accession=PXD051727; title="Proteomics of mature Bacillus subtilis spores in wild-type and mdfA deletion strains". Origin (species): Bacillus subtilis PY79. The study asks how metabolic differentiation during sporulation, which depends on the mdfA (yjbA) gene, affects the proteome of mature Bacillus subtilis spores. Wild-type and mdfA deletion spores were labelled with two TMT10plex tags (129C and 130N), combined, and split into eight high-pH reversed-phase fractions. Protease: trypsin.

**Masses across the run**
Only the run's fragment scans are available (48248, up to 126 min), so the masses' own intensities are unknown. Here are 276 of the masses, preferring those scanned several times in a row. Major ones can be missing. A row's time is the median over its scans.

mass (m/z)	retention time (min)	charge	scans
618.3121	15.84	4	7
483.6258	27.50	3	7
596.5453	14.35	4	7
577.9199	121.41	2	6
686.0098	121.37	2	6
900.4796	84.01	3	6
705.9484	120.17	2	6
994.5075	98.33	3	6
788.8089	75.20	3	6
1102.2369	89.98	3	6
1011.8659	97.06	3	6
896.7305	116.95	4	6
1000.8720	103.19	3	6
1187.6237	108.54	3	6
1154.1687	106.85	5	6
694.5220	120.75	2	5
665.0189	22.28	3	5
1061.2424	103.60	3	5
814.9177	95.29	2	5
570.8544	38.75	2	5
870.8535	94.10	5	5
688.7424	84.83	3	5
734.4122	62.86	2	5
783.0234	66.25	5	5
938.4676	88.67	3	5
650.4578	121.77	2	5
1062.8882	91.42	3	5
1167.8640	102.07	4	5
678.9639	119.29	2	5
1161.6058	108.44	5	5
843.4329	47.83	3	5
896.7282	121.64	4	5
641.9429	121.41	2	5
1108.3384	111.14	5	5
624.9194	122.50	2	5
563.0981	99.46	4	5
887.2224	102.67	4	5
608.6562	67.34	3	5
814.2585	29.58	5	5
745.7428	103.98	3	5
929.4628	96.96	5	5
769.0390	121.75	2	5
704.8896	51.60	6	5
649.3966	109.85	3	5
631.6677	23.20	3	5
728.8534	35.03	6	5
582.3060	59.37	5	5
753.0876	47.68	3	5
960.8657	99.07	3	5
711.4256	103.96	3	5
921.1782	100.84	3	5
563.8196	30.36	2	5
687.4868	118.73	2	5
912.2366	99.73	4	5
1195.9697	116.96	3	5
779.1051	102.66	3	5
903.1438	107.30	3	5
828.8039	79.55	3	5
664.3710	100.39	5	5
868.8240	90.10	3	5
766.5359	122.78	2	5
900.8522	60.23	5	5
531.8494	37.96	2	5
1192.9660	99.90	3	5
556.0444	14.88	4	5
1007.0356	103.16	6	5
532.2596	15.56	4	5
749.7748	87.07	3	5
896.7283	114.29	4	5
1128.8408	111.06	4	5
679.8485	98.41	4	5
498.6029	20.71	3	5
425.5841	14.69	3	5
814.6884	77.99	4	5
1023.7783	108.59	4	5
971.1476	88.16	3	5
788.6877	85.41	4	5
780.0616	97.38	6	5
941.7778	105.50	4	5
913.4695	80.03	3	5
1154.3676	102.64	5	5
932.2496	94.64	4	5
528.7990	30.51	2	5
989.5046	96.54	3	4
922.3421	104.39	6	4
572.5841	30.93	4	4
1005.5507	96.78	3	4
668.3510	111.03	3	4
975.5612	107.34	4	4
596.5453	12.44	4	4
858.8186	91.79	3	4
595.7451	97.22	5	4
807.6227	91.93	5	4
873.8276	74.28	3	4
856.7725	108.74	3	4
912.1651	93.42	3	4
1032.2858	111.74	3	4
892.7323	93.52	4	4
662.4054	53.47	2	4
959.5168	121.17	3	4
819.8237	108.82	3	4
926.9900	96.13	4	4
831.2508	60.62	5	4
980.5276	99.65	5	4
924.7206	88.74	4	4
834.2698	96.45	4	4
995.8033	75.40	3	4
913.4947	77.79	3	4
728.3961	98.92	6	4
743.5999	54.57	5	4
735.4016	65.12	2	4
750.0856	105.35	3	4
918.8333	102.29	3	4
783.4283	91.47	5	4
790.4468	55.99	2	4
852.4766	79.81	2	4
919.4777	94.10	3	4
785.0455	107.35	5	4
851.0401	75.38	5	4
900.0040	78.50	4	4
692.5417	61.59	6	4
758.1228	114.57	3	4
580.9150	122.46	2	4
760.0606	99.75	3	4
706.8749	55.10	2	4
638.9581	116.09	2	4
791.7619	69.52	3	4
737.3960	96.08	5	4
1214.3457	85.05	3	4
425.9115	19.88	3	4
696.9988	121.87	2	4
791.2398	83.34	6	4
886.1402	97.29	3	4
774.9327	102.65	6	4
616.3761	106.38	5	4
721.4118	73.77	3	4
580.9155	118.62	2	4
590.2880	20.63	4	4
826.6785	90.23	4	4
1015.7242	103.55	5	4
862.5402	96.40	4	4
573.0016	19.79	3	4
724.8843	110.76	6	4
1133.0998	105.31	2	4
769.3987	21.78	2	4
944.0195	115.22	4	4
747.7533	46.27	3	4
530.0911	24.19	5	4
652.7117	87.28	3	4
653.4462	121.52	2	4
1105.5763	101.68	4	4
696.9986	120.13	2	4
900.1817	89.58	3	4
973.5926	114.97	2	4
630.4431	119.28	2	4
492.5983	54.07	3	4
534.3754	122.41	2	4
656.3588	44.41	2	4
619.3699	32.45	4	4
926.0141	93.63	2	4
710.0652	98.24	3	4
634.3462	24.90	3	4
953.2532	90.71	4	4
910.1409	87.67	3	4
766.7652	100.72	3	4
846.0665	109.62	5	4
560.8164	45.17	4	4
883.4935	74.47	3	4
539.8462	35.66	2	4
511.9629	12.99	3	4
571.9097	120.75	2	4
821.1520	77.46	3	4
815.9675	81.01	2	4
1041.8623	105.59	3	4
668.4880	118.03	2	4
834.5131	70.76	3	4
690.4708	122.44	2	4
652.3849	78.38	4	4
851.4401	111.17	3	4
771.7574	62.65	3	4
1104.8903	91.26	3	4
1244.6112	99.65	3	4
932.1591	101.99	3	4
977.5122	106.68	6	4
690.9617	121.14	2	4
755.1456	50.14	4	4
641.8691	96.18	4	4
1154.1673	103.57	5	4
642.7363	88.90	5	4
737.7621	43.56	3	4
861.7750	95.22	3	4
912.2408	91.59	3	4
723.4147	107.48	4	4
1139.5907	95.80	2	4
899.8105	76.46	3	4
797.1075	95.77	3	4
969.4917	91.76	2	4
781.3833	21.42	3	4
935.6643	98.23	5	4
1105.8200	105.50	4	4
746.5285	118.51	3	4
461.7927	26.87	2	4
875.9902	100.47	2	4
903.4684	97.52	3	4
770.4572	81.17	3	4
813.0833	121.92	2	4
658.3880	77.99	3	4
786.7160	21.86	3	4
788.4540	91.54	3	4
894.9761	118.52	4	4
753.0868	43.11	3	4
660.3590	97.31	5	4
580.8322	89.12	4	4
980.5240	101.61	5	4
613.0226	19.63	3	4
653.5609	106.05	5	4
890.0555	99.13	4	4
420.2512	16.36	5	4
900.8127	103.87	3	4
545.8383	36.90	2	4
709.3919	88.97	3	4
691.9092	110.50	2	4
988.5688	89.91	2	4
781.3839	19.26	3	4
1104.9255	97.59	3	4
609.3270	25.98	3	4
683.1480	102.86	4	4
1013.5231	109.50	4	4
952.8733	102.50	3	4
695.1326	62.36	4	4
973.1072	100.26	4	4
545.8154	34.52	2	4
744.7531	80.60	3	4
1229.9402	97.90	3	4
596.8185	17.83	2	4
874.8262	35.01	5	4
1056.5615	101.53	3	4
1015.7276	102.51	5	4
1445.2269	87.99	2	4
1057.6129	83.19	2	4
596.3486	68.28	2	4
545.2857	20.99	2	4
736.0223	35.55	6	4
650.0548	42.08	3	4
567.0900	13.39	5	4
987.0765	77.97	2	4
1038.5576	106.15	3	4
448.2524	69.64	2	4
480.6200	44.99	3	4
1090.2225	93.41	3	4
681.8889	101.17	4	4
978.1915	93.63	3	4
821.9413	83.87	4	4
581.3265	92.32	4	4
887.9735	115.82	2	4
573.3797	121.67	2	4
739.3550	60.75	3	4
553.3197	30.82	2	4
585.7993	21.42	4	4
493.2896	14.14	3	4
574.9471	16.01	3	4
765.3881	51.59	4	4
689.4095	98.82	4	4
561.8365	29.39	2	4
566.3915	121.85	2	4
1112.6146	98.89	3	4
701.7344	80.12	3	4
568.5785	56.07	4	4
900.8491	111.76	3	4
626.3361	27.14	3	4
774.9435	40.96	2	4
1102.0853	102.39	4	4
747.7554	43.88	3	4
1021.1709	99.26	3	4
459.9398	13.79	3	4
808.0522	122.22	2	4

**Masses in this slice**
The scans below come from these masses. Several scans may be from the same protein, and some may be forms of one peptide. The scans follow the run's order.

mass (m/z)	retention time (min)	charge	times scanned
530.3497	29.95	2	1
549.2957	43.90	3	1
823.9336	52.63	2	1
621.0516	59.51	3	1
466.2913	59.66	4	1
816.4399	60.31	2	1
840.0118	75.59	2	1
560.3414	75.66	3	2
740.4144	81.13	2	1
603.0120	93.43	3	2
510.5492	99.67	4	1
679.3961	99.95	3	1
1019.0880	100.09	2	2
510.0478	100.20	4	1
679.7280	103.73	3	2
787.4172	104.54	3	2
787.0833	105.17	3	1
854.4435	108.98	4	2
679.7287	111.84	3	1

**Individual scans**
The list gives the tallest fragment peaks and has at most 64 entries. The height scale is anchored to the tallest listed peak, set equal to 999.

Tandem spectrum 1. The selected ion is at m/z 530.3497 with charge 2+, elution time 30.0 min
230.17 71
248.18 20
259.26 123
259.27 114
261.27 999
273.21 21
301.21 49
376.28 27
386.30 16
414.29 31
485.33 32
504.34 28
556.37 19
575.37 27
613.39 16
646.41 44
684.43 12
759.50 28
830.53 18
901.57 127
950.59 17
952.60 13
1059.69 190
Identified fragments: 376.28 -> y(1) | 504.34 -> y(3) | 575.37 -> y(4) | 646.41 -> y(5) | 759.50 -> y(6) | 301.21 -> b(1) | 414.29 -> b(2) | 485.33 -> b(3) | 556.37 -> b(4) | 613.39 -> b(5) | 684.43 -> b(6) | 273.21 -> a(1) | 386.30 -> a(2) | 1059.69 -> p | 230.17 -> whole tag
Likeliest peptide: [TMT6plex]-AIAAGAK[TMT6plex]
Confidence: 0.99

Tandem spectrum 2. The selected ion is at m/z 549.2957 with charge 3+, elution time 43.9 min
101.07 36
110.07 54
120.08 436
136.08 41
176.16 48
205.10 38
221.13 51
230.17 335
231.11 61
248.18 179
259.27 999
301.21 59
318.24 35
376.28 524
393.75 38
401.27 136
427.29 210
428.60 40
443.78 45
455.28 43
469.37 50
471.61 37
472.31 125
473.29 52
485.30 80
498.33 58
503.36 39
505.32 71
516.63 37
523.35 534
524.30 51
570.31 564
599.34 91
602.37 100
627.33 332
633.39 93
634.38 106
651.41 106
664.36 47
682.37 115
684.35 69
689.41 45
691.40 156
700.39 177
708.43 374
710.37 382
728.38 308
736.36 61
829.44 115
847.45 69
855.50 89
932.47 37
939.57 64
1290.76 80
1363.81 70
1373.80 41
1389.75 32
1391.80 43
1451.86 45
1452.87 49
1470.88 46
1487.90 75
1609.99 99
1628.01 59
Identified fragments: 376.28 -> y(1) | 523.35 -> y(2) | 651.41 -> y(3) | 708.43 -> y(4) | 855.50 -> y(5) | 301.21 -> b(1) | 633.39 -> y(3)-H2O | 634.38 -> y(3)-NH3 | 691.40 -> y(4)-NH3 | 455.28 -> b(3)-CH4SO | 101.07 -> Imm-Q | 120.08 -> Imm-F | 230.17 -> whole tag
Likeliest peptide: [TMT6plex]-AM[Oxidation]ANGTFGQFK[TMT6plex]
Confidence: 0.99

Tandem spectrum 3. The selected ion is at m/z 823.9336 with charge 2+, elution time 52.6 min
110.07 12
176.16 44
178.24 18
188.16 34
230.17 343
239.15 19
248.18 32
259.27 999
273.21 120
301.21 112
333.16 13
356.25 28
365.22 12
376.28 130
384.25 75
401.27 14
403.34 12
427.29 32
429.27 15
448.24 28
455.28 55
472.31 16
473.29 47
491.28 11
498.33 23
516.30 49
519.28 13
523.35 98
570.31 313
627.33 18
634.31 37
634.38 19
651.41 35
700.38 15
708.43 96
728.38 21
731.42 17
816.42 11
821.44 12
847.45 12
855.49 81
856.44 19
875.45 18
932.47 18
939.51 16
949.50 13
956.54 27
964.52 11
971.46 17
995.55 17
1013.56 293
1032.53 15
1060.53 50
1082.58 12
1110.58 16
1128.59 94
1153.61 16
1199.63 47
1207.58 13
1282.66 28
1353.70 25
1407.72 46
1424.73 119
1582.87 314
Compared with scan 2, the neutral mass is about 0.99 Da heavier. Recurring here: that scan's b(1), y(1), y(2), y(3), y(4) and y(5).
Identified fragments: 376.28 -> y(1) | 523.35 -> y(2) | 651.41 -> y(3) | 708.43 -> y(4) | 855.49 -> y(5) | 956.54 -> y(6) | 1013.56 -> y(7) | 1128.59 -> y(8) | 1199.63 -> y(9) | 301.21 -> b(1) | 448.24 -> b(2) | 519.28 -> b(3) | 634.31 -> b(4) | 634.38 -> y(3)-NH3 | 939.51 -> y(6)-NH3 | 995.55 -> y(7)-H2O | 1110.58 -> y(8)-H2O | 1282.66 -> y(10)-CH4SO | 384.25 -> b(2)-CH4SO | 455.28 -> b(3)-CH4SO | 570.31 -> b(4)-CH4SO | 627.33 -> b(5)-CH4SO | 728.38 -> b(6)-CH4SO | 875.45 -> b(7)-CH4SO | 932.47 -> b(8)-CH4SO | 1060.53 -> b(9)-CH4SO | 273.21 -> a(1) | 491.28 -> a(3) | 333.16 -> internal-FGQ | 230.17 -> whole tag
Likeliest peptide: [TMT6plex]-AM[Oxidation]AN[Deamidated]GTFGQFK[TMT6plex]
Confidence: 0.99

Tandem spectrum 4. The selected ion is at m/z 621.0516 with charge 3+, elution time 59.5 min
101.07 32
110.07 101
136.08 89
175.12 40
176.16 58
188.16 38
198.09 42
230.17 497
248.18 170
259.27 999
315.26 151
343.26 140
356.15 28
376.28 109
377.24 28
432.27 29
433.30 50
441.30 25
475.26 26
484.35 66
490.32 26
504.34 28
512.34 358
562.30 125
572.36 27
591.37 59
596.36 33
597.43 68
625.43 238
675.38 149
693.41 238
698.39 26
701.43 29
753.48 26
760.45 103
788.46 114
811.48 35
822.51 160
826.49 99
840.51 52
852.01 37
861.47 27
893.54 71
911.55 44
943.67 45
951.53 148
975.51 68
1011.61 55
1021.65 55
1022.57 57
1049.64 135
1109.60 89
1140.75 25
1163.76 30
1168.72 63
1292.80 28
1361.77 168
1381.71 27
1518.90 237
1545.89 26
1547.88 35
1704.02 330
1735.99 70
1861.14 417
Identified fragments: 376.28 -> y(1) | 433.30 -> y(2) | 596.36 -> y(3) | 693.41 -> y(4) | 1163.76 -> y(6) | 1292.80 -> y(7) | 1518.90 -> y(9) | 343.26 -> b(1) | 698.39 -> b(4) | 811.48 -> b(5) | 315.26 -> a(1) | 1861.14 -> p | 136.08 -> Imm-Y | 230.17 -> whole tag
Likeliest peptide: [TMT6plex]-LPEELK[TMT6plex]PYGK[TMT6plex]
Confidence: 0.99

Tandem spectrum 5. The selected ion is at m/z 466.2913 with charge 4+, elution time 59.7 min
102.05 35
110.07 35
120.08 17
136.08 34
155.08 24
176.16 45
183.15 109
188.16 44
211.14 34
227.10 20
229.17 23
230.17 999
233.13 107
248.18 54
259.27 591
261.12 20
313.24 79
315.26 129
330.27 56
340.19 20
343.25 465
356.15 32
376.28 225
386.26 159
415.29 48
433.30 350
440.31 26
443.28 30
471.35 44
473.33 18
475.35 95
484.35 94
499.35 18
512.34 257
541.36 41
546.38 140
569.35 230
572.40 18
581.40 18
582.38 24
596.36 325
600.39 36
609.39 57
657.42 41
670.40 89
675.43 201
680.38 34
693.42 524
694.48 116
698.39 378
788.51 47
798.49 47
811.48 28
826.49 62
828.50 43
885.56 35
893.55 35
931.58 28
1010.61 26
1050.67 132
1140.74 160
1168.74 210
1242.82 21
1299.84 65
Identified fragments: 376.28 -> y(1) | 433.30 -> y(2) | 596.36 -> y(3) | 693.42 -> y(4) | 1050.67 -> y(5) | 582.38 -> y(6)++ | 343.25 -> b(1) | 440.31 -> b(2) | 569.35 -> b(3) | 698.39 -> b(4) | 811.48 -> b(5) | 1168.74 -> b(6) | 415.29 -> y(2)-H2O | 680.38 -> b(4)-H2O | 315.26 -> a(1) | 541.36 -> a(3) | 670.40 -> a(4) | 1140.74 -> a(6) | 227.10 -> internal-PE | 233.13 -> internal-PY-CO | 261.12 -> internal-PY | 356.15 -> internal-PEE | 471.35 -> internal-LK[TMT6plex] | 600.39 -> internal-ELK[TMT6plex] | 826.49 -> internal-PEELK[TMT6plex] | 102.05 -> Imm-E | 136.08 -> Imm-Y | 230.17 -> whole tag
Likeliest peptide: [TMT6plex]-LPEELK[TMT6plex]PYGK[TMT6plex] picked at isotope +1
Confidence: 0.99

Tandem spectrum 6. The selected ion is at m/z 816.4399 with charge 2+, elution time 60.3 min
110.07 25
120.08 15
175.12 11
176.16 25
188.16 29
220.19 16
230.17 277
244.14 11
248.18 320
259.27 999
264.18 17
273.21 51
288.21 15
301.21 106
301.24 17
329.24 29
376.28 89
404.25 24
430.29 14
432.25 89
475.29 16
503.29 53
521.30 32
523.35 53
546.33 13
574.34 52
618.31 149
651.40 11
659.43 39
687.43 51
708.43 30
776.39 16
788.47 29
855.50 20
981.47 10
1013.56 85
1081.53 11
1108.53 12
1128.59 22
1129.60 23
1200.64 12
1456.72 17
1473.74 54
Identified fragments: 376.28 -> y(1) | 523.35 -> y(2) | 651.40 -> y(3) | 708.43 -> y(4) | 855.50 -> y(5) | 1013.56 -> y(7) | 1128.59 -> y(8) | 301.21 -> b(1) | 432.25 -> b(2) | 503.29 -> b(3) | 618.31 -> b(4) | 776.39 -> b(6) | 1108.53 -> b(9) | 273.21 -> a(1) | 404.25 -> a(2) | 475.29 -> a(3) | 120.08 -> Imm-F | 230.17 -> whole tag | 1129.60 -> y(8) M+1
Likeliest peptide: [TMT6plex]-AMAN[Deamidated]GTFGQFK[TMT6plex] picked at isotope +1
Confidence: 0.90

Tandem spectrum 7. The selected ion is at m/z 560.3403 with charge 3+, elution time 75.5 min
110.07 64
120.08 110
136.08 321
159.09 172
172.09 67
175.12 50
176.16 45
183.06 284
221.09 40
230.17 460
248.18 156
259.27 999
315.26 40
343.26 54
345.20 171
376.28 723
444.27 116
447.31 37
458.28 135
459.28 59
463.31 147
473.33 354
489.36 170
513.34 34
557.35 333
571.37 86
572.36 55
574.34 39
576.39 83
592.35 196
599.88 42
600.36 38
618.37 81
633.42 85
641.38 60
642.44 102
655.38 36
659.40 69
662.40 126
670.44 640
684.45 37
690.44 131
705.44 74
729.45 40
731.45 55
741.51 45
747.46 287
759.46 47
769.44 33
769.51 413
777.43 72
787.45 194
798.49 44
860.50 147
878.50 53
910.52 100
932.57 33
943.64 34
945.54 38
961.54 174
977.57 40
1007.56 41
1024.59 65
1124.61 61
Identified fragments: 376.28 -> y(1) | 489.36 -> y(2) | 576.39 -> y(3) | 633.42 -> y(4) | 690.44 -> y(5) | 747.46 -> y(6) | 910.52 -> y(7) | 345.20 -> b(1) | 444.27 -> b(2) | 557.35 -> b(3) | 670.44 -> b(4) | 769.51 -> b(5) | 932.57 -> b(6) | 729.45 -> y(6)-H2O | 642.44 -> a(4) | 741.51 -> a(5) | 221.09 -> internal-YG | 136.08 -> Imm-Y | 230.17 -> whole tag
Likeliest peptide: [TMT6plex]-N[Deamidated]VLLVYGGGSIK[TMT6plex]
Confidence: 0.99

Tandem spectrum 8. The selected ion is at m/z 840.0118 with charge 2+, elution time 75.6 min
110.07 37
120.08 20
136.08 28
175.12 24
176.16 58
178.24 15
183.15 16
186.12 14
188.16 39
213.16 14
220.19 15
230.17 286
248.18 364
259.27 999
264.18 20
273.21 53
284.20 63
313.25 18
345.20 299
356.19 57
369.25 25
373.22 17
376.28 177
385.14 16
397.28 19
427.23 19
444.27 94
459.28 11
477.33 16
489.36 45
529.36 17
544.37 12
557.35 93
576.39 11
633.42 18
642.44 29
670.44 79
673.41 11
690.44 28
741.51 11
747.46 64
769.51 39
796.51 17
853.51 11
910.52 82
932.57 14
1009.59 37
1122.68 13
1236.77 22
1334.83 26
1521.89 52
The same neutral mass as scan 7, in a different charge state and at about the same time. Recurring here: scan 7's b(6), y(1), y(2), y(3), y(4), y(5), y(6) and y(7).
Identified fragments: 376.28 -> y(1) | 489.36 -> y(2) | 576.39 -> y(3) | 633.42 -> y(4) | 690.44 -> y(5) | 747.46 -> y(6) | 910.52 -> y(7) | 1009.59 -> y(8) | 1122.68 -> y(9) | 1334.83 -> y(11) | 345.20 -> b(1) | 444.27 -> b(2) | 557.35 -> b(3) | 670.44 -> b(4) | 769.51 -> b(5) | 932.57 -> b(6) | 673.41 -> y(5)-NH3 | 529.36 -> a(3) | 642.44 -> a(4) | 741.51 -> a(5) | 136.08 -> Imm-Y | 230.17 -> whole tag
Likeliest peptide: [TMT6plex]-N[Deamidated]VLLVYGGGSIK[TMT6plex]
Confidence: 0.99

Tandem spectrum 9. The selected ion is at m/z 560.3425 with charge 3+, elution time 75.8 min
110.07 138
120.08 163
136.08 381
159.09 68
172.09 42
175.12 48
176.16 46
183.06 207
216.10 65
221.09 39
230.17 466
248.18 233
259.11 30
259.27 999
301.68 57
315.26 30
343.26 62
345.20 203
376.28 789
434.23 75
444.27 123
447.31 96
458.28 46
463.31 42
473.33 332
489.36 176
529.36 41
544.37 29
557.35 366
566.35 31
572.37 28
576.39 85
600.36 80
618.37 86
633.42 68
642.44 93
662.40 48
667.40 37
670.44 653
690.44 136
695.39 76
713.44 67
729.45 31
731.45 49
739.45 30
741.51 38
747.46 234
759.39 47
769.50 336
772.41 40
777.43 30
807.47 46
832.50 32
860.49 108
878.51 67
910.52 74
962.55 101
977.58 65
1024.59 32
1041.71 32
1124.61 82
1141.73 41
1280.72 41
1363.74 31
Same neutral mass as scan 8, at another charge and at about the same time. The peaks in common include scan 8's b(5), y(1), y(2), y(3), y(4), y(5), y(6) and y(7).
Identified fragments: 376.28 -> y(1) | 489.36 -> y(2) | 576.39 -> y(3) | 633.42 -> y(4) | 690.44 -> y(5) | 747.46 -> y(6) | 910.52 -> y(7) | 345.20 -> b(1) | 444.27 -> b(2) | 557.35 -> b(3) | 670.44 -> b(4) | 769.50 -> b(5) | 729.45 -> y(6)-H2O | 529.36 -> a(3) | 642.44 -> a(4) | 741.51 -> a(5) | 221.09 -> internal-YG | 259.11 -> internal-GGGS | 136.08 -> Imm-Y | 230.17 -> whole tag
Likeliest peptide: [TMT6plex]-N[Deamidated]VLLVYGGGSIK[TMT6plex]
Confidence: 0.99

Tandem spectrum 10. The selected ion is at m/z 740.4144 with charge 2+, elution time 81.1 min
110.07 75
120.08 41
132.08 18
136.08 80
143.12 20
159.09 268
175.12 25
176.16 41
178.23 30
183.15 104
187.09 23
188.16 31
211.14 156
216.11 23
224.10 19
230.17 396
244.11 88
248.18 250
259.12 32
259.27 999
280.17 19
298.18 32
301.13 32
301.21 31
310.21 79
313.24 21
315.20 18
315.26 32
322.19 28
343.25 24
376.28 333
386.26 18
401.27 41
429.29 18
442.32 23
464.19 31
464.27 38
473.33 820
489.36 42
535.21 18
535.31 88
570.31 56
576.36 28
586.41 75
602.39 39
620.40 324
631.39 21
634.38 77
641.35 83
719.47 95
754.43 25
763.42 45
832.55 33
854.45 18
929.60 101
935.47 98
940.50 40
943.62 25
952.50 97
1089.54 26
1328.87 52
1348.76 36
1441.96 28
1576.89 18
Identified fragments: 376.28 -> y(1) | 473.33 -> y(2) | 620.40 -> y(3) | 719.47 -> y(4) | 832.55 -> y(5) | 929.60 -> y(6) | 464.19 -> b(4) | 602.39 -> y(3)-H2O | 280.17 -> internal-SPL-H2O | 298.18 -> internal-SPL | 301.13 -> internal-GWG | 310.21 -> internal-PLV | 120.08 -> Imm-F | 136.08 -> Imm-Y | 159.09 -> Imm-W | 230.17 -> whole tag
Likeliest peptide: YGWGSPLVFPK[TMT6plex]
Confidence: 0.99

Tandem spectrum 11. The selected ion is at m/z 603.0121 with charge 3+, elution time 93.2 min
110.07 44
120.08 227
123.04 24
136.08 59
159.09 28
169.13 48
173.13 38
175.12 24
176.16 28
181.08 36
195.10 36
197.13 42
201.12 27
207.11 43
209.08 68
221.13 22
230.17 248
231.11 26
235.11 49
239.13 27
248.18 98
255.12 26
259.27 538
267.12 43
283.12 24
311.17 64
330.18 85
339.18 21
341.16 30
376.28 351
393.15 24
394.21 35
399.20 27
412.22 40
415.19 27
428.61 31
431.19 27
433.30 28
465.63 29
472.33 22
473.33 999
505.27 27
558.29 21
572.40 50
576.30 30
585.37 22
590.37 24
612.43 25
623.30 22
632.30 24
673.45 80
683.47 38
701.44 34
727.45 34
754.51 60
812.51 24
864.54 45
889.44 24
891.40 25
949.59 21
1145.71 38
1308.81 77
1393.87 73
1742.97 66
Identified fragments: 376.28 -> y(1) | 473.33 -> y(2) | 572.40 -> y(3) | 673.45 -> y(4) | 235.11 -> b(2) | 576.30 -> b(5) | 330.18 -> b(3)-H2O | 558.29 -> b(5)-H2O | 207.11 -> a(2) | 169.13 -> internal-PV-CO | 173.13 -> internal-SI-CO | 197.13 -> internal-PV | 201.12 -> internal-SI | 311.17 -> internal-PVN | 412.22 -> internal-PVNT | 120.08 -> Imm-F | 230.17 -> whole tag
Likeliest peptide: FSILDPVNTFTVPK[TMT6plex]
Confidence: 0.90

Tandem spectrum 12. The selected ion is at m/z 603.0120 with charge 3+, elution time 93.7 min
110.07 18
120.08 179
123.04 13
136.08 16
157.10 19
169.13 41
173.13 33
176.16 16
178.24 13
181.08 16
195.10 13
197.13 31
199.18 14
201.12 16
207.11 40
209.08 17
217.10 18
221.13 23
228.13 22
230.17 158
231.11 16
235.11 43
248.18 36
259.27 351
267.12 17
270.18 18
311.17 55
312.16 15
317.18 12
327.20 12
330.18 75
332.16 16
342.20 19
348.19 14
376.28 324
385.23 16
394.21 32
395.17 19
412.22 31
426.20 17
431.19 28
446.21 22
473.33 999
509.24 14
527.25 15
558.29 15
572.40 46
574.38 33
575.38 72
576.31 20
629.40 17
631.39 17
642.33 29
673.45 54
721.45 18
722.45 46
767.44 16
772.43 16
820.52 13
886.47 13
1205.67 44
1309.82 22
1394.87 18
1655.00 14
Same precursor as scan 11. Recurring here: scan 11's b(2), b(5), y(1), y(2), y(3) and y(4).
Identified fragments: 376.28 -> y(1) | 473.33 -> y(2) | 572.40 -> y(3) | 673.45 -> y(4) | 820.52 -> y(5) | 235.11 -> b(2) | 348.19 -> b(3) | 576.31 -> b(5) | 772.43 -> b(7) | 886.47 -> b(8) | 217.10 -> b(2)-H2O | 330.18 -> b(3)-H2O | 558.29 -> b(5)-H2O | 207.11 -> a(2) | 169.13 -> internal-PV-CO | 173.13 -> internal-SI-CO | 197.13 -> internal-PV | 201.12 -> internal-SI | 311.17 -> internal-PVN | 312.16 -> internal-DPV | 342.20 -> internal-ILD | 412.22 -> internal-PVNT | 426.20 -> internal-DPVN | 120.08 -> Imm-F | 230.17 -> whole tag
Likeliest peptide: FSILDPVNTFTVPK[TMT6plex]
Confidence: 0.99

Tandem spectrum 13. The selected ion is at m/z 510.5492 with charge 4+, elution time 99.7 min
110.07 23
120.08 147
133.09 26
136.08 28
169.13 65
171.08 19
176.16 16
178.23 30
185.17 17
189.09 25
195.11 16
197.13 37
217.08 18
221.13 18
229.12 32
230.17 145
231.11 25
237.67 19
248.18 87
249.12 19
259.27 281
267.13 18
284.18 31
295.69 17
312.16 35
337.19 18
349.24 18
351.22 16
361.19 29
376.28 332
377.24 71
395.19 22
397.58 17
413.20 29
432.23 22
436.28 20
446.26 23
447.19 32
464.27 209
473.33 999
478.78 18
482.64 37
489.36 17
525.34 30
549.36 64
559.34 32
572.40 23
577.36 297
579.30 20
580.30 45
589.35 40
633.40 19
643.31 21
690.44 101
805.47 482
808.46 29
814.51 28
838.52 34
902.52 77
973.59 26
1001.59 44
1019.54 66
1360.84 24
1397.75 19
Identified fragments: 376.28 -> y(1) | 473.33 -> y(2) | 572.40 -> y(3) | 377.24 -> b(1) | 464.27 -> b(2) | 577.36 -> b(3) | 690.44 -> b(4) | 805.47 -> b(5) | 902.52 -> b(6) | 1001.59 -> b(7) | 446.26 -> b(2)-H2O | 559.34 -> b(3)-H2O | 349.24 -> a(1) | 436.28 -> a(2) | 549.36 -> a(3) | 973.59 -> a(7) | 169.13 -> internal-PV-CO | 189.09 -> internal-N[Deamidated]T-CO | 197.13 -> internal-PV | 217.08 -> internal-N[Deamidated]T | 221.13 -> internal-TF-CO | 229.12 -> internal-LD | 231.11 -> internal-TF-H2O | 249.12 -> internal-TF | 312.16 -> internal-DPV | 413.20 -> internal-PVN[Deamidated]T | 120.08 -> Imm-F | 230.17 -> whole tag
Likeliest peptide: [TMT6plex]-FSILDPVN[Deamidated]TFTVPK[TMT6plex] picked at isotope +2
Confidence: 0.85
Alternative assignments: [TMT6plex]-FSILDPVNTFTVPK[TMT6plex] picked at isotope +3, probability 0.05
The 1 Da shift has two readings: isotope or deamidation.

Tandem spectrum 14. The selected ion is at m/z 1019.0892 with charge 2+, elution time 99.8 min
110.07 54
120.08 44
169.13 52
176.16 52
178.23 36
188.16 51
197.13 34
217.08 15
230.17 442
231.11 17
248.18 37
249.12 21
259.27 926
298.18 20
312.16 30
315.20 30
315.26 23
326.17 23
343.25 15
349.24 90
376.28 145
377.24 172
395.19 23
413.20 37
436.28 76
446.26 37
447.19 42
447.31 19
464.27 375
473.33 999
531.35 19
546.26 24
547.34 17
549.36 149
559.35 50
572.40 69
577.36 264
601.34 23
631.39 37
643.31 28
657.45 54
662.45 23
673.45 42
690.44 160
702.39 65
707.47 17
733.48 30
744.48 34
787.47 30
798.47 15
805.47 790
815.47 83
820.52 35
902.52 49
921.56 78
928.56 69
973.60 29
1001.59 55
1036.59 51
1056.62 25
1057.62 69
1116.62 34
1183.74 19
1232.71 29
Compared with scan 11, this peptide measures about 230.15 Da heavier. Shared peaks include that scan's y(1), y(2), y(3) and y(4).
Identified fragments: 376.28 -> y(1) | 473.33 -> y(2) | 572.40 -> y(3) | 673.45 -> y(4) | 820.52 -> y(5) | 921.56 -> y(6) | 1036.59 -> y(7) | 1232.71 -> y(9) | 377.24 -> b(1) | 464.27 -> b(2) | 577.36 -> b(3) | 690.44 -> b(4) | 805.47 -> b(5) | 902.52 -> b(6) | 1001.59 -> b(7) | 1116.62 -> b(8) | 446.26 -> b(2)-H2O | 559.35 -> b(3)-H2O | 349.24 -> a(1) | 436.28 -> a(2) | 549.36 -> a(3) | 662.45 -> a(4) | 973.60 -> a(7) | 169.13 -> internal-PV-CO | 197.13 -> internal-PV | 217.08 -> internal-N[Deamidated]T | 231.11 -> internal-TF-H2O | 249.12 -> internal-TF | 298.18 -> internal-TVP | 312.16 -> internal-DPV | 326.17 -> internal-LDP | 413.20 -> internal-PVN[Deamidated]T | 120.08 -> Imm-F | 230.17 -> whole tag
Likeliest peptide: [TMT6plex]-FSILDPVN[Deamidated]TFTVPK[TMT6plex]
Confidence: 0.99

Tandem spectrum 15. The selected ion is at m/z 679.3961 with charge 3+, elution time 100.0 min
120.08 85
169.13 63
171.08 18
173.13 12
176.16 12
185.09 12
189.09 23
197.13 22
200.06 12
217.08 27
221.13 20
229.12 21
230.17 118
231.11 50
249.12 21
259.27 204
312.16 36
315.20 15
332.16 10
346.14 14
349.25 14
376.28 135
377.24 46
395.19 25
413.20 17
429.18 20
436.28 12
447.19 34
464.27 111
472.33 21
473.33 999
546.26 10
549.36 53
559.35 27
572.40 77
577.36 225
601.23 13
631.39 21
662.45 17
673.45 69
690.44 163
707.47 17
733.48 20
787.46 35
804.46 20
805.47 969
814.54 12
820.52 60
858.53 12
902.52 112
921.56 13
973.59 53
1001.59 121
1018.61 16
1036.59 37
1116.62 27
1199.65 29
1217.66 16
Compared with scan 11, the neutral mass is about 229.15 Da heavier. Recurring here: that scan's y(1), y(2), y(3) and y(4). Moved by the same mass: that scan's b(5) to 805.47.
Identified fragments: 376.28 -> y(1) | 473.33 -> y(2) | 572.40 -> y(3) | 673.45 -> y(4) | 820.52 -> y(5) | 921.56 -> y(6) | 377.24 -> b(1) | 464.27 -> b(2) | 577.36 -> b(3) | 690.44 -> b(4) | 805.47 -> b(5) | 902.52 -> b(6) | 1001.59 -> b(7) | 559.35 -> b(3)-H2O | 787.46 -> b(5)-H2O | 1199.65 -> b(9)-NH3 | 349.25 -> a(1) | 436.28 -> a(2) | 549.36 -> a(3) | 662.45 -> a(4) | 973.59 -> a(7) | 169.13 -> internal-PV-CO | 197.13 -> internal-PV | 221.13 -> internal-TF-CO | 229.12 -> internal-LD | 231.11 -> internal-TF-H2O | 249.12 -> internal-TF | 312.16 -> internal-DPV | 120.08 -> Imm-F | 230.17 -> whole tag
Likeliest peptide: [TMT6plex]-FSILDPVNTFTVPK[TMT6plex]
Confidence: 0.99

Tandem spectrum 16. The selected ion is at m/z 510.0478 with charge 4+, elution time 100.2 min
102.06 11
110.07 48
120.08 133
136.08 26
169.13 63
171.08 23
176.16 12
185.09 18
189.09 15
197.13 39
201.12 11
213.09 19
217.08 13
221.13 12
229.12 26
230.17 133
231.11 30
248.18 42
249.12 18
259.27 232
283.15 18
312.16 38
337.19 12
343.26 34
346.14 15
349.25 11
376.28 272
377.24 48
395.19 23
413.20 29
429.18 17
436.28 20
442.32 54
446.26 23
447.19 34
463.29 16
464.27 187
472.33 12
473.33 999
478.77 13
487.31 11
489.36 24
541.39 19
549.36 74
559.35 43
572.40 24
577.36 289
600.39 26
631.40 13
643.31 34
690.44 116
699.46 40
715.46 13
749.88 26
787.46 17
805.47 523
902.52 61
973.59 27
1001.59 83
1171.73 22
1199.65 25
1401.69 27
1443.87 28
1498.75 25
Same neutral mass as scan 14, at another charge and at about the same time. The peaks in common include scan 14's b(3), b(4), b(5), b(6), b(7), y(1), y(2) and y(3).
Identified fragments: 376.28 -> y(1) | 473.33 -> y(2) | 572.40 -> y(3) | 787.46 -> y(12)++ | 377.24 -> b(1) | 464.27 -> b(2) | 577.36 -> b(3) | 690.44 -> b(4) | 805.47 -> b(5) | 902.52 -> b(6) | 1001.59 -> b(7) | 446.26 -> b(2)-H2O | 559.35 -> b(3)-H2O | 1199.65 -> b(9)-H2O | 349.25 -> a(1) | 436.28 -> a(2) | 549.36 -> a(3) | 973.59 -> a(7) | 169.13 -> internal-PV-CO | 185.09 -> internal-DP-CO | 189.09 -> internal-N[Deamidated]T-CO | 197.13 -> internal-PV | 201.12 -> internal-SI | 213.09 -> internal-DP | 217.08 -> internal-N[Deamidated]T | 221.13 -> internal-TF-CO | 229.12 -> internal-LD | 231.11 -> internal-TF-H2O | 249.12 -> internal-TF | 312.16 -> internal-DPV | 413.20 -> internal-PVN[Deamidated]T | 120.08 -> Imm-F | 230.17 -> whole tag
Likeliest peptide: [TMT6plex]-FSILDPVN[Deamidated]TFTVPK[TMT6plex]
Confidence: 0.75
Alternative assignments: [TMT6plex]-FSILDPVNTFTVPK[TMT6plex] picked at isotope +1, probability 0.15
The 1 Da shift has two readings: isotope or deamidation.

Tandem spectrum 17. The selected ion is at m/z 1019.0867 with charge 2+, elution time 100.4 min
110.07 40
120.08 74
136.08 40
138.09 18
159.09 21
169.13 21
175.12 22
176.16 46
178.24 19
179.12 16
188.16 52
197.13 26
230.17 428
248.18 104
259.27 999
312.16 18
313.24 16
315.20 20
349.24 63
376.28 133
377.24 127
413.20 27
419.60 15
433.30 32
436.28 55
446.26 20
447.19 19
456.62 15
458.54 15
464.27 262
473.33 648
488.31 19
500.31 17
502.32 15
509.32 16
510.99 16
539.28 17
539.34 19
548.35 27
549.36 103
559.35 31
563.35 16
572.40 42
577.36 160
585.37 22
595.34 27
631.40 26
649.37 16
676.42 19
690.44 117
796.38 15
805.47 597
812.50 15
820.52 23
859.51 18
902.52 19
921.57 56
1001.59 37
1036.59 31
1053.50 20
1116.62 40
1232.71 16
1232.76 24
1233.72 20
Same precursor as scan 14. Recurring here: scan 14's b(8), y(1), y(2), y(3), y(5), y(6), y(7) and y(9).
Identified fragments: 376.28 -> y(1) | 473.33 -> y(2) | 572.40 -> y(3) | 820.52 -> y(5) | 921.57 -> y(6) | 1036.59 -> y(7) | 1232.71 -> y(9) | 377.24 -> b(1) | 464.27 -> b(2) | 577.36 -> b(3) | 690.44 -> b(4) | 805.47 -> b(5) | 902.52 -> b(6) | 1001.59 -> b(7) | 1116.62 -> b(8) | 446.26 -> b(2)-H2O | 559.35 -> b(3)-H2O | 349.24 -> a(1) | 436.28 -> a(2) | 549.36 -> a(3) | 169.13 -> internal-PV-CO | 197.13 -> internal-PV | 312.16 -> internal-DPV | 413.20 -> internal-PVN[Deamidated]T | 120.08 -> Imm-F | 230.17 -> whole tag | 1233.72 -> y(9) M+1
Likeliest peptide: [TMT6plex]-FSILDPVN[Deamidated]TFTVPK[TMT6plex]
Confidence: 0.99

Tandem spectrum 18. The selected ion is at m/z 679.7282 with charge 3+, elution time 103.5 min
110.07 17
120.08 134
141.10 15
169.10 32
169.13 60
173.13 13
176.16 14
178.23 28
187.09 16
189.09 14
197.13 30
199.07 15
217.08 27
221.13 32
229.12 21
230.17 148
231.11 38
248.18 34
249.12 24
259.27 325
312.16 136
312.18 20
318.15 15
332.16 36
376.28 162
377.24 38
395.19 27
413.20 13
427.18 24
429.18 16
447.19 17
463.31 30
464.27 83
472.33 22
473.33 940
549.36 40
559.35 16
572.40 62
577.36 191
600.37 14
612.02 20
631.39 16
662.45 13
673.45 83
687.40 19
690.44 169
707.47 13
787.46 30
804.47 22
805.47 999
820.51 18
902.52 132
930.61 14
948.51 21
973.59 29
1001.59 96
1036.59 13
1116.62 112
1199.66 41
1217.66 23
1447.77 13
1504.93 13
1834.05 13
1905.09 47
Same neutral mass as scan 14, in a different charge state, but 4 min later. The peaks in common include that scan's b(7), b(8), y(1), y(2), y(3), y(4), y(5) and y(7).
Identified fragments: 376.28 -> y(1) | 473.33 -> y(2) | 572.40 -> y(3) | 673.45 -> y(4) | 820.51 -> y(5) | 1036.59 -> y(7) | 787.46 -> y(12)++ | 377.24 -> b(1) | 464.27 -> b(2) | 577.36 -> b(3) | 690.44 -> b(4) | 805.47 -> b(5) | 902.52 -> b(6) | 1001.59 -> b(7) | 1116.62 -> b(8) | 1217.66 -> b(9) | 559.35 -> b(3)-H2O | 1199.66 -> b(9)-H2O | 1447.77 -> b(11)-H2O | 549.36 -> a(3) | 662.45 -> a(4) | 973.59 -> a(7) | 169.13 -> internal-PV-CO | 189.09 -> internal-N[Deamidated]T-CO | 197.13 -> internal-PV | 199.07 -> internal-N[Deamidated]T-H2O | 217.08 -> internal-N[Deamidated]T | 221.13 -> internal-TF-CO | 229.12 -> internal-LD | 231.11 -> internal-TF-H2O | 249.12 -> internal-TF | 312.16 -> internal-DPV | 413.20 -> internal-PVN[Deamidated]T | 427.18 -> internal-DPVN[Deamidated] | 120.08 -> Imm-F | 230.17 -> whole tag
Likeliest peptide: [TMT6plex]-FSILDPVN[Deamidated]TFTVPK[TMT6plex]
Confidence: 0.99

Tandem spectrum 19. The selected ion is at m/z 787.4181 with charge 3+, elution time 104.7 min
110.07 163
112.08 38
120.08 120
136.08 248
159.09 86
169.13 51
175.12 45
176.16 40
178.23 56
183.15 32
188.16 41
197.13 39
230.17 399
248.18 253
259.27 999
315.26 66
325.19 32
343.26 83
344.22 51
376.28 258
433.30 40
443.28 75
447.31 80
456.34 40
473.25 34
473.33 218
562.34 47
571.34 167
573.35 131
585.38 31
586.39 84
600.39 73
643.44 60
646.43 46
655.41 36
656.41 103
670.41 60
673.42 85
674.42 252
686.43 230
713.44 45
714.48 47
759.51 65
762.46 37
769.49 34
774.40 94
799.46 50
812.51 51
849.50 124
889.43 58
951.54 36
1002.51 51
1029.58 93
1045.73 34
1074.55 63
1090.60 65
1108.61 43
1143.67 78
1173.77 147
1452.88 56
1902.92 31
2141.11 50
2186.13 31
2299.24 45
Identified fragments: 175.12 -> y(1) | 573.35 -> b(3) | 686.43 -> b(4) | 849.50 -> b(5) | 1108.61 -> b(8) | 774.40 -> y(8)-CH4SO | 889.43 -> y(9)-CH4SO | 1002.51 -> y(10)-CH4SO | 1090.60 -> b(8)-H2O | 136.08 -> Imm-Y | 230.17 -> whole tag
Likeliest peptide: [TMT6plex]-ETILYTGTIALN[Deamidated]GM[Oxidation]LSMGAR picked at isotope +2
Confidence: 0.40
Alternative assignments: [TMT6plex]-ETILYTGTIALNGM[Oxidation]LSMGAR picked at isotope +3, probability 0.15; [TMT6plex]-ETILYTGTIALNGMLSM[Oxidation]GAR picked at isotope +3, probability 0.10

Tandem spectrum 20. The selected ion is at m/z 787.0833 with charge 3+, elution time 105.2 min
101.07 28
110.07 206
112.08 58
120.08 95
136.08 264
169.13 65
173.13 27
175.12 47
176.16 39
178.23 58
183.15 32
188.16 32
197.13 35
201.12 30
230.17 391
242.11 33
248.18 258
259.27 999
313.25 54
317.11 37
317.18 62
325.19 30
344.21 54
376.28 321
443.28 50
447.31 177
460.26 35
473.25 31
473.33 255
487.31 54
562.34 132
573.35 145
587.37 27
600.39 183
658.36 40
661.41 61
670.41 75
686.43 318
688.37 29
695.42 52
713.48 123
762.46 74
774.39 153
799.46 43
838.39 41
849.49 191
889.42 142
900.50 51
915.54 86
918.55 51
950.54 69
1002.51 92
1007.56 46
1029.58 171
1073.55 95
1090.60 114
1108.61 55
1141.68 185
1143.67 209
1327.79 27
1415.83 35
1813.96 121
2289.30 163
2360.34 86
Identified fragments: 175.12 -> y(1) | 838.39 -> y(8) | 460.26 -> b(2) | 573.35 -> b(3) | 686.43 -> b(4) | 849.49 -> b(5) | 950.54 -> b(6) | 1007.56 -> b(7) | 1108.61 -> b(8) | 473.25 -> y(5)-CH4SO | 774.39 -> y(8)-CH4SO | 889.42 -> y(9)-CH4SO | 1002.51 -> y(10)-CH4SO | 1073.55 -> y(11)-CH4SO | 1090.60 -> b(8)-H2O | 136.08 -> Imm-Y | 230.17 -> whole tag
Likeliest peptide: [TMT6plex]-ETILYTGTIALN[Deamidated]GMLSM[Oxidation]GAR picked at isotope +1
Confidence: 0.65
Alternative assignments: [TMT6plex]-ETILYTGTIALNGMLSM[Oxidation]GAR picked at isotope +2, probability 0.10; [TMT6plex]-ETILYTGTIALNGM[Oxidation]LSMGAR picked at isotope +2, probability 0.10

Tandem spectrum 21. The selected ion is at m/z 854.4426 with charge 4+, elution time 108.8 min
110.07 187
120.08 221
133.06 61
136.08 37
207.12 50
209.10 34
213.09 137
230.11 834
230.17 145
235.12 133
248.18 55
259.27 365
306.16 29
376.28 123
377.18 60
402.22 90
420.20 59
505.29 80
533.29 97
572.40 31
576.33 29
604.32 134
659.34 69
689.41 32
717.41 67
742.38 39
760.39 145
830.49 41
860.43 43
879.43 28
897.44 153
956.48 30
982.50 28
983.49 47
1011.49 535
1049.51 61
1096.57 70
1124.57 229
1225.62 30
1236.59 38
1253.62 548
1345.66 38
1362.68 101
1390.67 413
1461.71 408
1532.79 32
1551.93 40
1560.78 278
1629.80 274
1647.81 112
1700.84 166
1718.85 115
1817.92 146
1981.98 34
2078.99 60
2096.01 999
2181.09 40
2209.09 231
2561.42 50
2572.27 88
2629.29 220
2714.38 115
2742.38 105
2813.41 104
Identified fragments: 133.06 -> y(1) | 230.11 -> y(2) | 377.18 -> y(3) | 402.22 -> b(2) | 659.34 -> b(4) | 760.39 -> b(5) | 897.44 -> b(6) | 1011.49 -> b(7) | 1124.57 -> b(8) | 1253.62 -> b(9) | 1390.67 -> b(10) | 1461.71 -> b(11) | 1560.78 -> b(12) | 1647.81 -> b(13) | 1718.85 -> b(14) | 1817.92 -> b(15) | 2096.01 -> b(17) | 2209.09 -> b(18) | 213.09 -> y(2)-NH3 | 742.38 -> b(5)-H2O | 879.43 -> b(6)-H2O | 1236.59 -> b(9)-NH3 | 1629.80 -> b(13)-H2O | 1700.84 -> b(14)-H2O | 2078.99 -> b(17)-NH3 | 1362.68 -> b(24)-NH3++ | 983.49 -> a(7) | 1225.62 -> a(9) | 1532.79 -> a(12) | 2181.09 -> a(18) | 207.12 -> internal-PH-CO | 209.10 -> internal-HA | 235.12 -> internal-PH | 306.16 -> internal-PHA | 420.20 -> internal-PHAGG | 533.29 -> internal-PHAGGL | 110.07 -> Imm-H | 120.08 -> Imm-F | 136.08 -> Imm-Y | 230.17 -> whole tag
Likeliest peptide: [TMT6plex]-GDWATHNIEHAVSAVYDIPHAGGLAILFPN
Confidence: 0.99

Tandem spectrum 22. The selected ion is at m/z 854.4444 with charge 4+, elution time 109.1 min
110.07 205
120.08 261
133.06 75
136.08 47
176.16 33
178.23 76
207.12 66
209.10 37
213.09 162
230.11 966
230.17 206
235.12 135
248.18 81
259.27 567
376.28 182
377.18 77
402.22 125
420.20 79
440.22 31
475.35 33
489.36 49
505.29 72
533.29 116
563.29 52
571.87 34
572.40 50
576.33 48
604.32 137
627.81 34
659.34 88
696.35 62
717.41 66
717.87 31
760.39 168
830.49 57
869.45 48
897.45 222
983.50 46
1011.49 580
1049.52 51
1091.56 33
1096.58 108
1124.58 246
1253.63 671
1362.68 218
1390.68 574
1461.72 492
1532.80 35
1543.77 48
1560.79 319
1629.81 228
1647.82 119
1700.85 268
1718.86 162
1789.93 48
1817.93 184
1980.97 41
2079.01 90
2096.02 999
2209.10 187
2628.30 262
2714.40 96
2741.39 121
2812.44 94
Same precursor as scan 21 and at about the same time. Recurring here: scan 21's b(13), b(14), b(15), b(17), b(18), y(1), y(2) and y(3).
Identified fragments: 133.06 -> y(1) | 230.11 -> y(2) | 377.18 -> y(3) | 402.22 -> b(2) | 659.34 -> b(4) | 760.39 -> b(5) | 897.45 -> b(6) | 1011.49 -> b(7) | 1124.58 -> b(8) | 1253.63 -> b(9) | 1390.68 -> b(10) | 1461.72 -> b(11) | 1560.79 -> b(12) | 1647.82 -> b(13) | 1718.86 -> b(14) | 1817.93 -> b(15) | 1980.97 -> b(16) | 2096.02 -> b(17) | 2209.10 -> b(18) | 2628.30 -> b(23) | 2741.39 -> b(24) | 2812.44 -> b(25) | 213.09 -> y(2)-NH3 | 440.22 -> b(6)-H2O++ | 1629.81 -> b(13)-H2O | 1700.85 -> b(14)-H2O | 1362.68 -> b(24)-NH3++ | 869.45 -> a(6) | 983.50 -> a(7) | 1096.58 -> a(8) | 1532.80 -> a(12) | 1789.93 -> a(15) | 207.12 -> internal-PH-CO | 209.10 -> internal-HA | 235.12 -> internal-PH | 420.20 -> internal-PHAGG | 533.29 -> internal-PHAGGL | 110.07 -> Imm-H | 120.08 -> Imm-F | 136.08 -> Imm-Y | 230.17 -> whole tag
Likeliest peptide: [TMT6plex]-GDWATHNIEHAVSAVYDIPHAGGLAILFPN
Confidence: 0.99

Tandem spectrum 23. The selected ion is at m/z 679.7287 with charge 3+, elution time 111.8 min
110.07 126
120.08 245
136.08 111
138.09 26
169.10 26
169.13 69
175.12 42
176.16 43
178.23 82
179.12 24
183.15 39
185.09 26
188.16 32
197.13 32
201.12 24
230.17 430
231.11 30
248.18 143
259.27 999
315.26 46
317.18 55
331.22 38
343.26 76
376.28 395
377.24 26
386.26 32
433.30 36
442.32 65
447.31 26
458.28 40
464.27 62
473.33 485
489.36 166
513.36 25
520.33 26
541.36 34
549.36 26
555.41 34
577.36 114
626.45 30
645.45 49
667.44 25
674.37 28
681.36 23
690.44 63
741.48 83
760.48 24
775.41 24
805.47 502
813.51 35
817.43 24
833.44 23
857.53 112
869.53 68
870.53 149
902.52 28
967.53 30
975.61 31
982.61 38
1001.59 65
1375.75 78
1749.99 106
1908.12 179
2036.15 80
Same neutral mass as scan 14, at another charge, but 12 min later. Shared peaks include that scan's b(2), b(3), b(4), b(5), b(6), b(7), y(1) and y(2).
Identified fragments: 376.28 -> y(1) | 473.33 -> y(2) | 377.24 -> b(1) | 464.27 -> b(2) | 577.36 -> b(3) | 690.44 -> b(4) | 805.47 -> b(5) | 902.52 -> b(6) | 1001.59 -> b(7) | 549.36 -> a(3) | 120.08 -> Imm-F | 230.17 -> whole tag
Likeliest peptide: [TMT6plex]-FSILDPVN[Deamidated]TFTVPK[TMT6plex]
Confidence: 0.80
Alternative assignments: [TMT6plex]-FSILDPVNTFTVPK[TMT6plex] picked at isotope +1, probability 0.10
The 1 Da shift has two readings: isotope or deamidation.

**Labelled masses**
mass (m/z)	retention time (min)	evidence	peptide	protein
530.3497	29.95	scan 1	[TMT6plex]-AIAAGAK[TMT6plex]	yugJ
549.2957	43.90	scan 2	[TMT6plex]-AM[Oxidation]ANGTFGQFK[TMT6plex]	yugJ
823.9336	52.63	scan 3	[TMT6plex]-AM[Oxidation]AN[Deamidated]GTFGQFK[TMT6plex]	yugJ
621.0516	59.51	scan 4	[TMT6plex]-LPEELK[TMT6plex]PYGK[TMT6plex]	yugJ
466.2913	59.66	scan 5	[TMT6plex]-LPEELK[TMT6plex]PYGK[TMT6plex] picked at isotope +1	yugJ
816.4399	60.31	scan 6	[TMT6plex]-AMAN[Deamidated]GTFGQFK[TMT6plex] picked at isotope +1	yugJ
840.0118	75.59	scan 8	[TMT6plex]-N[Deamidated]VLLVYGGGSIK[TMT6plex]	yugJ (or a close relative)
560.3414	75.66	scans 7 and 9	[TMT6plex]-N[Deamidated]VLLVYGGGSIK[TMT6plex]	yugJ (or a close relative)
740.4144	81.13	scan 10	YGWGSPLVFPK[TMT6plex]	yugJ
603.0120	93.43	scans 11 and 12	FSILDPVNTFTVPK[TMT6plex]	yugJ
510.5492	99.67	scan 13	[TMT6plex]-FSILDPVN[Deamidated]TFTVPK[TMT6plex] picked at isotope +2	yugJ
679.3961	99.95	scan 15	[TMT6plex]-FSILDPVNTFTVPK[TMT6plex]	yugJ
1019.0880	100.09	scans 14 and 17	[TMT6plex]-FSILDPVN[Deamidated]TFTVPK[TMT6plex]	yugJ
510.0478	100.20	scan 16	[TMT6plex]-FSILDPVN[Deamidated]TFTVPK[TMT6plex] (uncertain)	yugJ
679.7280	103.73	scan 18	[TMT6plex]-FSILDPVN[Deamidated]TFTVPK[TMT6plex]	yugJ
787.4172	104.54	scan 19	[TMT6plex]-ETILYTGTIALN[Deamidated]GM[Oxidation]LSMGAR picked at isotope +2 (only a guess)	yugJ, if the peptide is right
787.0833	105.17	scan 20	[TMT6plex]-ETILYTGTIALN[Deamidated]GMLSM[Oxidation]GAR picked at isotope +1 (modification uncertain)	yugJ
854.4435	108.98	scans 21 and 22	[TMT6plex]-GDWATHNIEHAVSAVYDIPHAGGLAILFPN	yugJ
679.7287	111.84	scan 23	[TMT6plex]-FSILDPVN[Deamidated]TFTVPK[TMT6plex] (uncertain)	yugJ

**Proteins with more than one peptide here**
- Scans 1, 2, 3, 4, 5, 6, 7, 8, 9, 10, 11, 12, 13, 14, 15, 16, 17, 18, 20, 21, 22 and 23: 8 peptides of Probable NADH-dependent butanol dehydrogenase 1 (yugJ, O05239). These scans cover residues 22-43, 106-112, 161-185, 242-291 and 362-372 of its 387 residues. 1 of the peptides could also come from a close relative. Scan 19 may belong here too.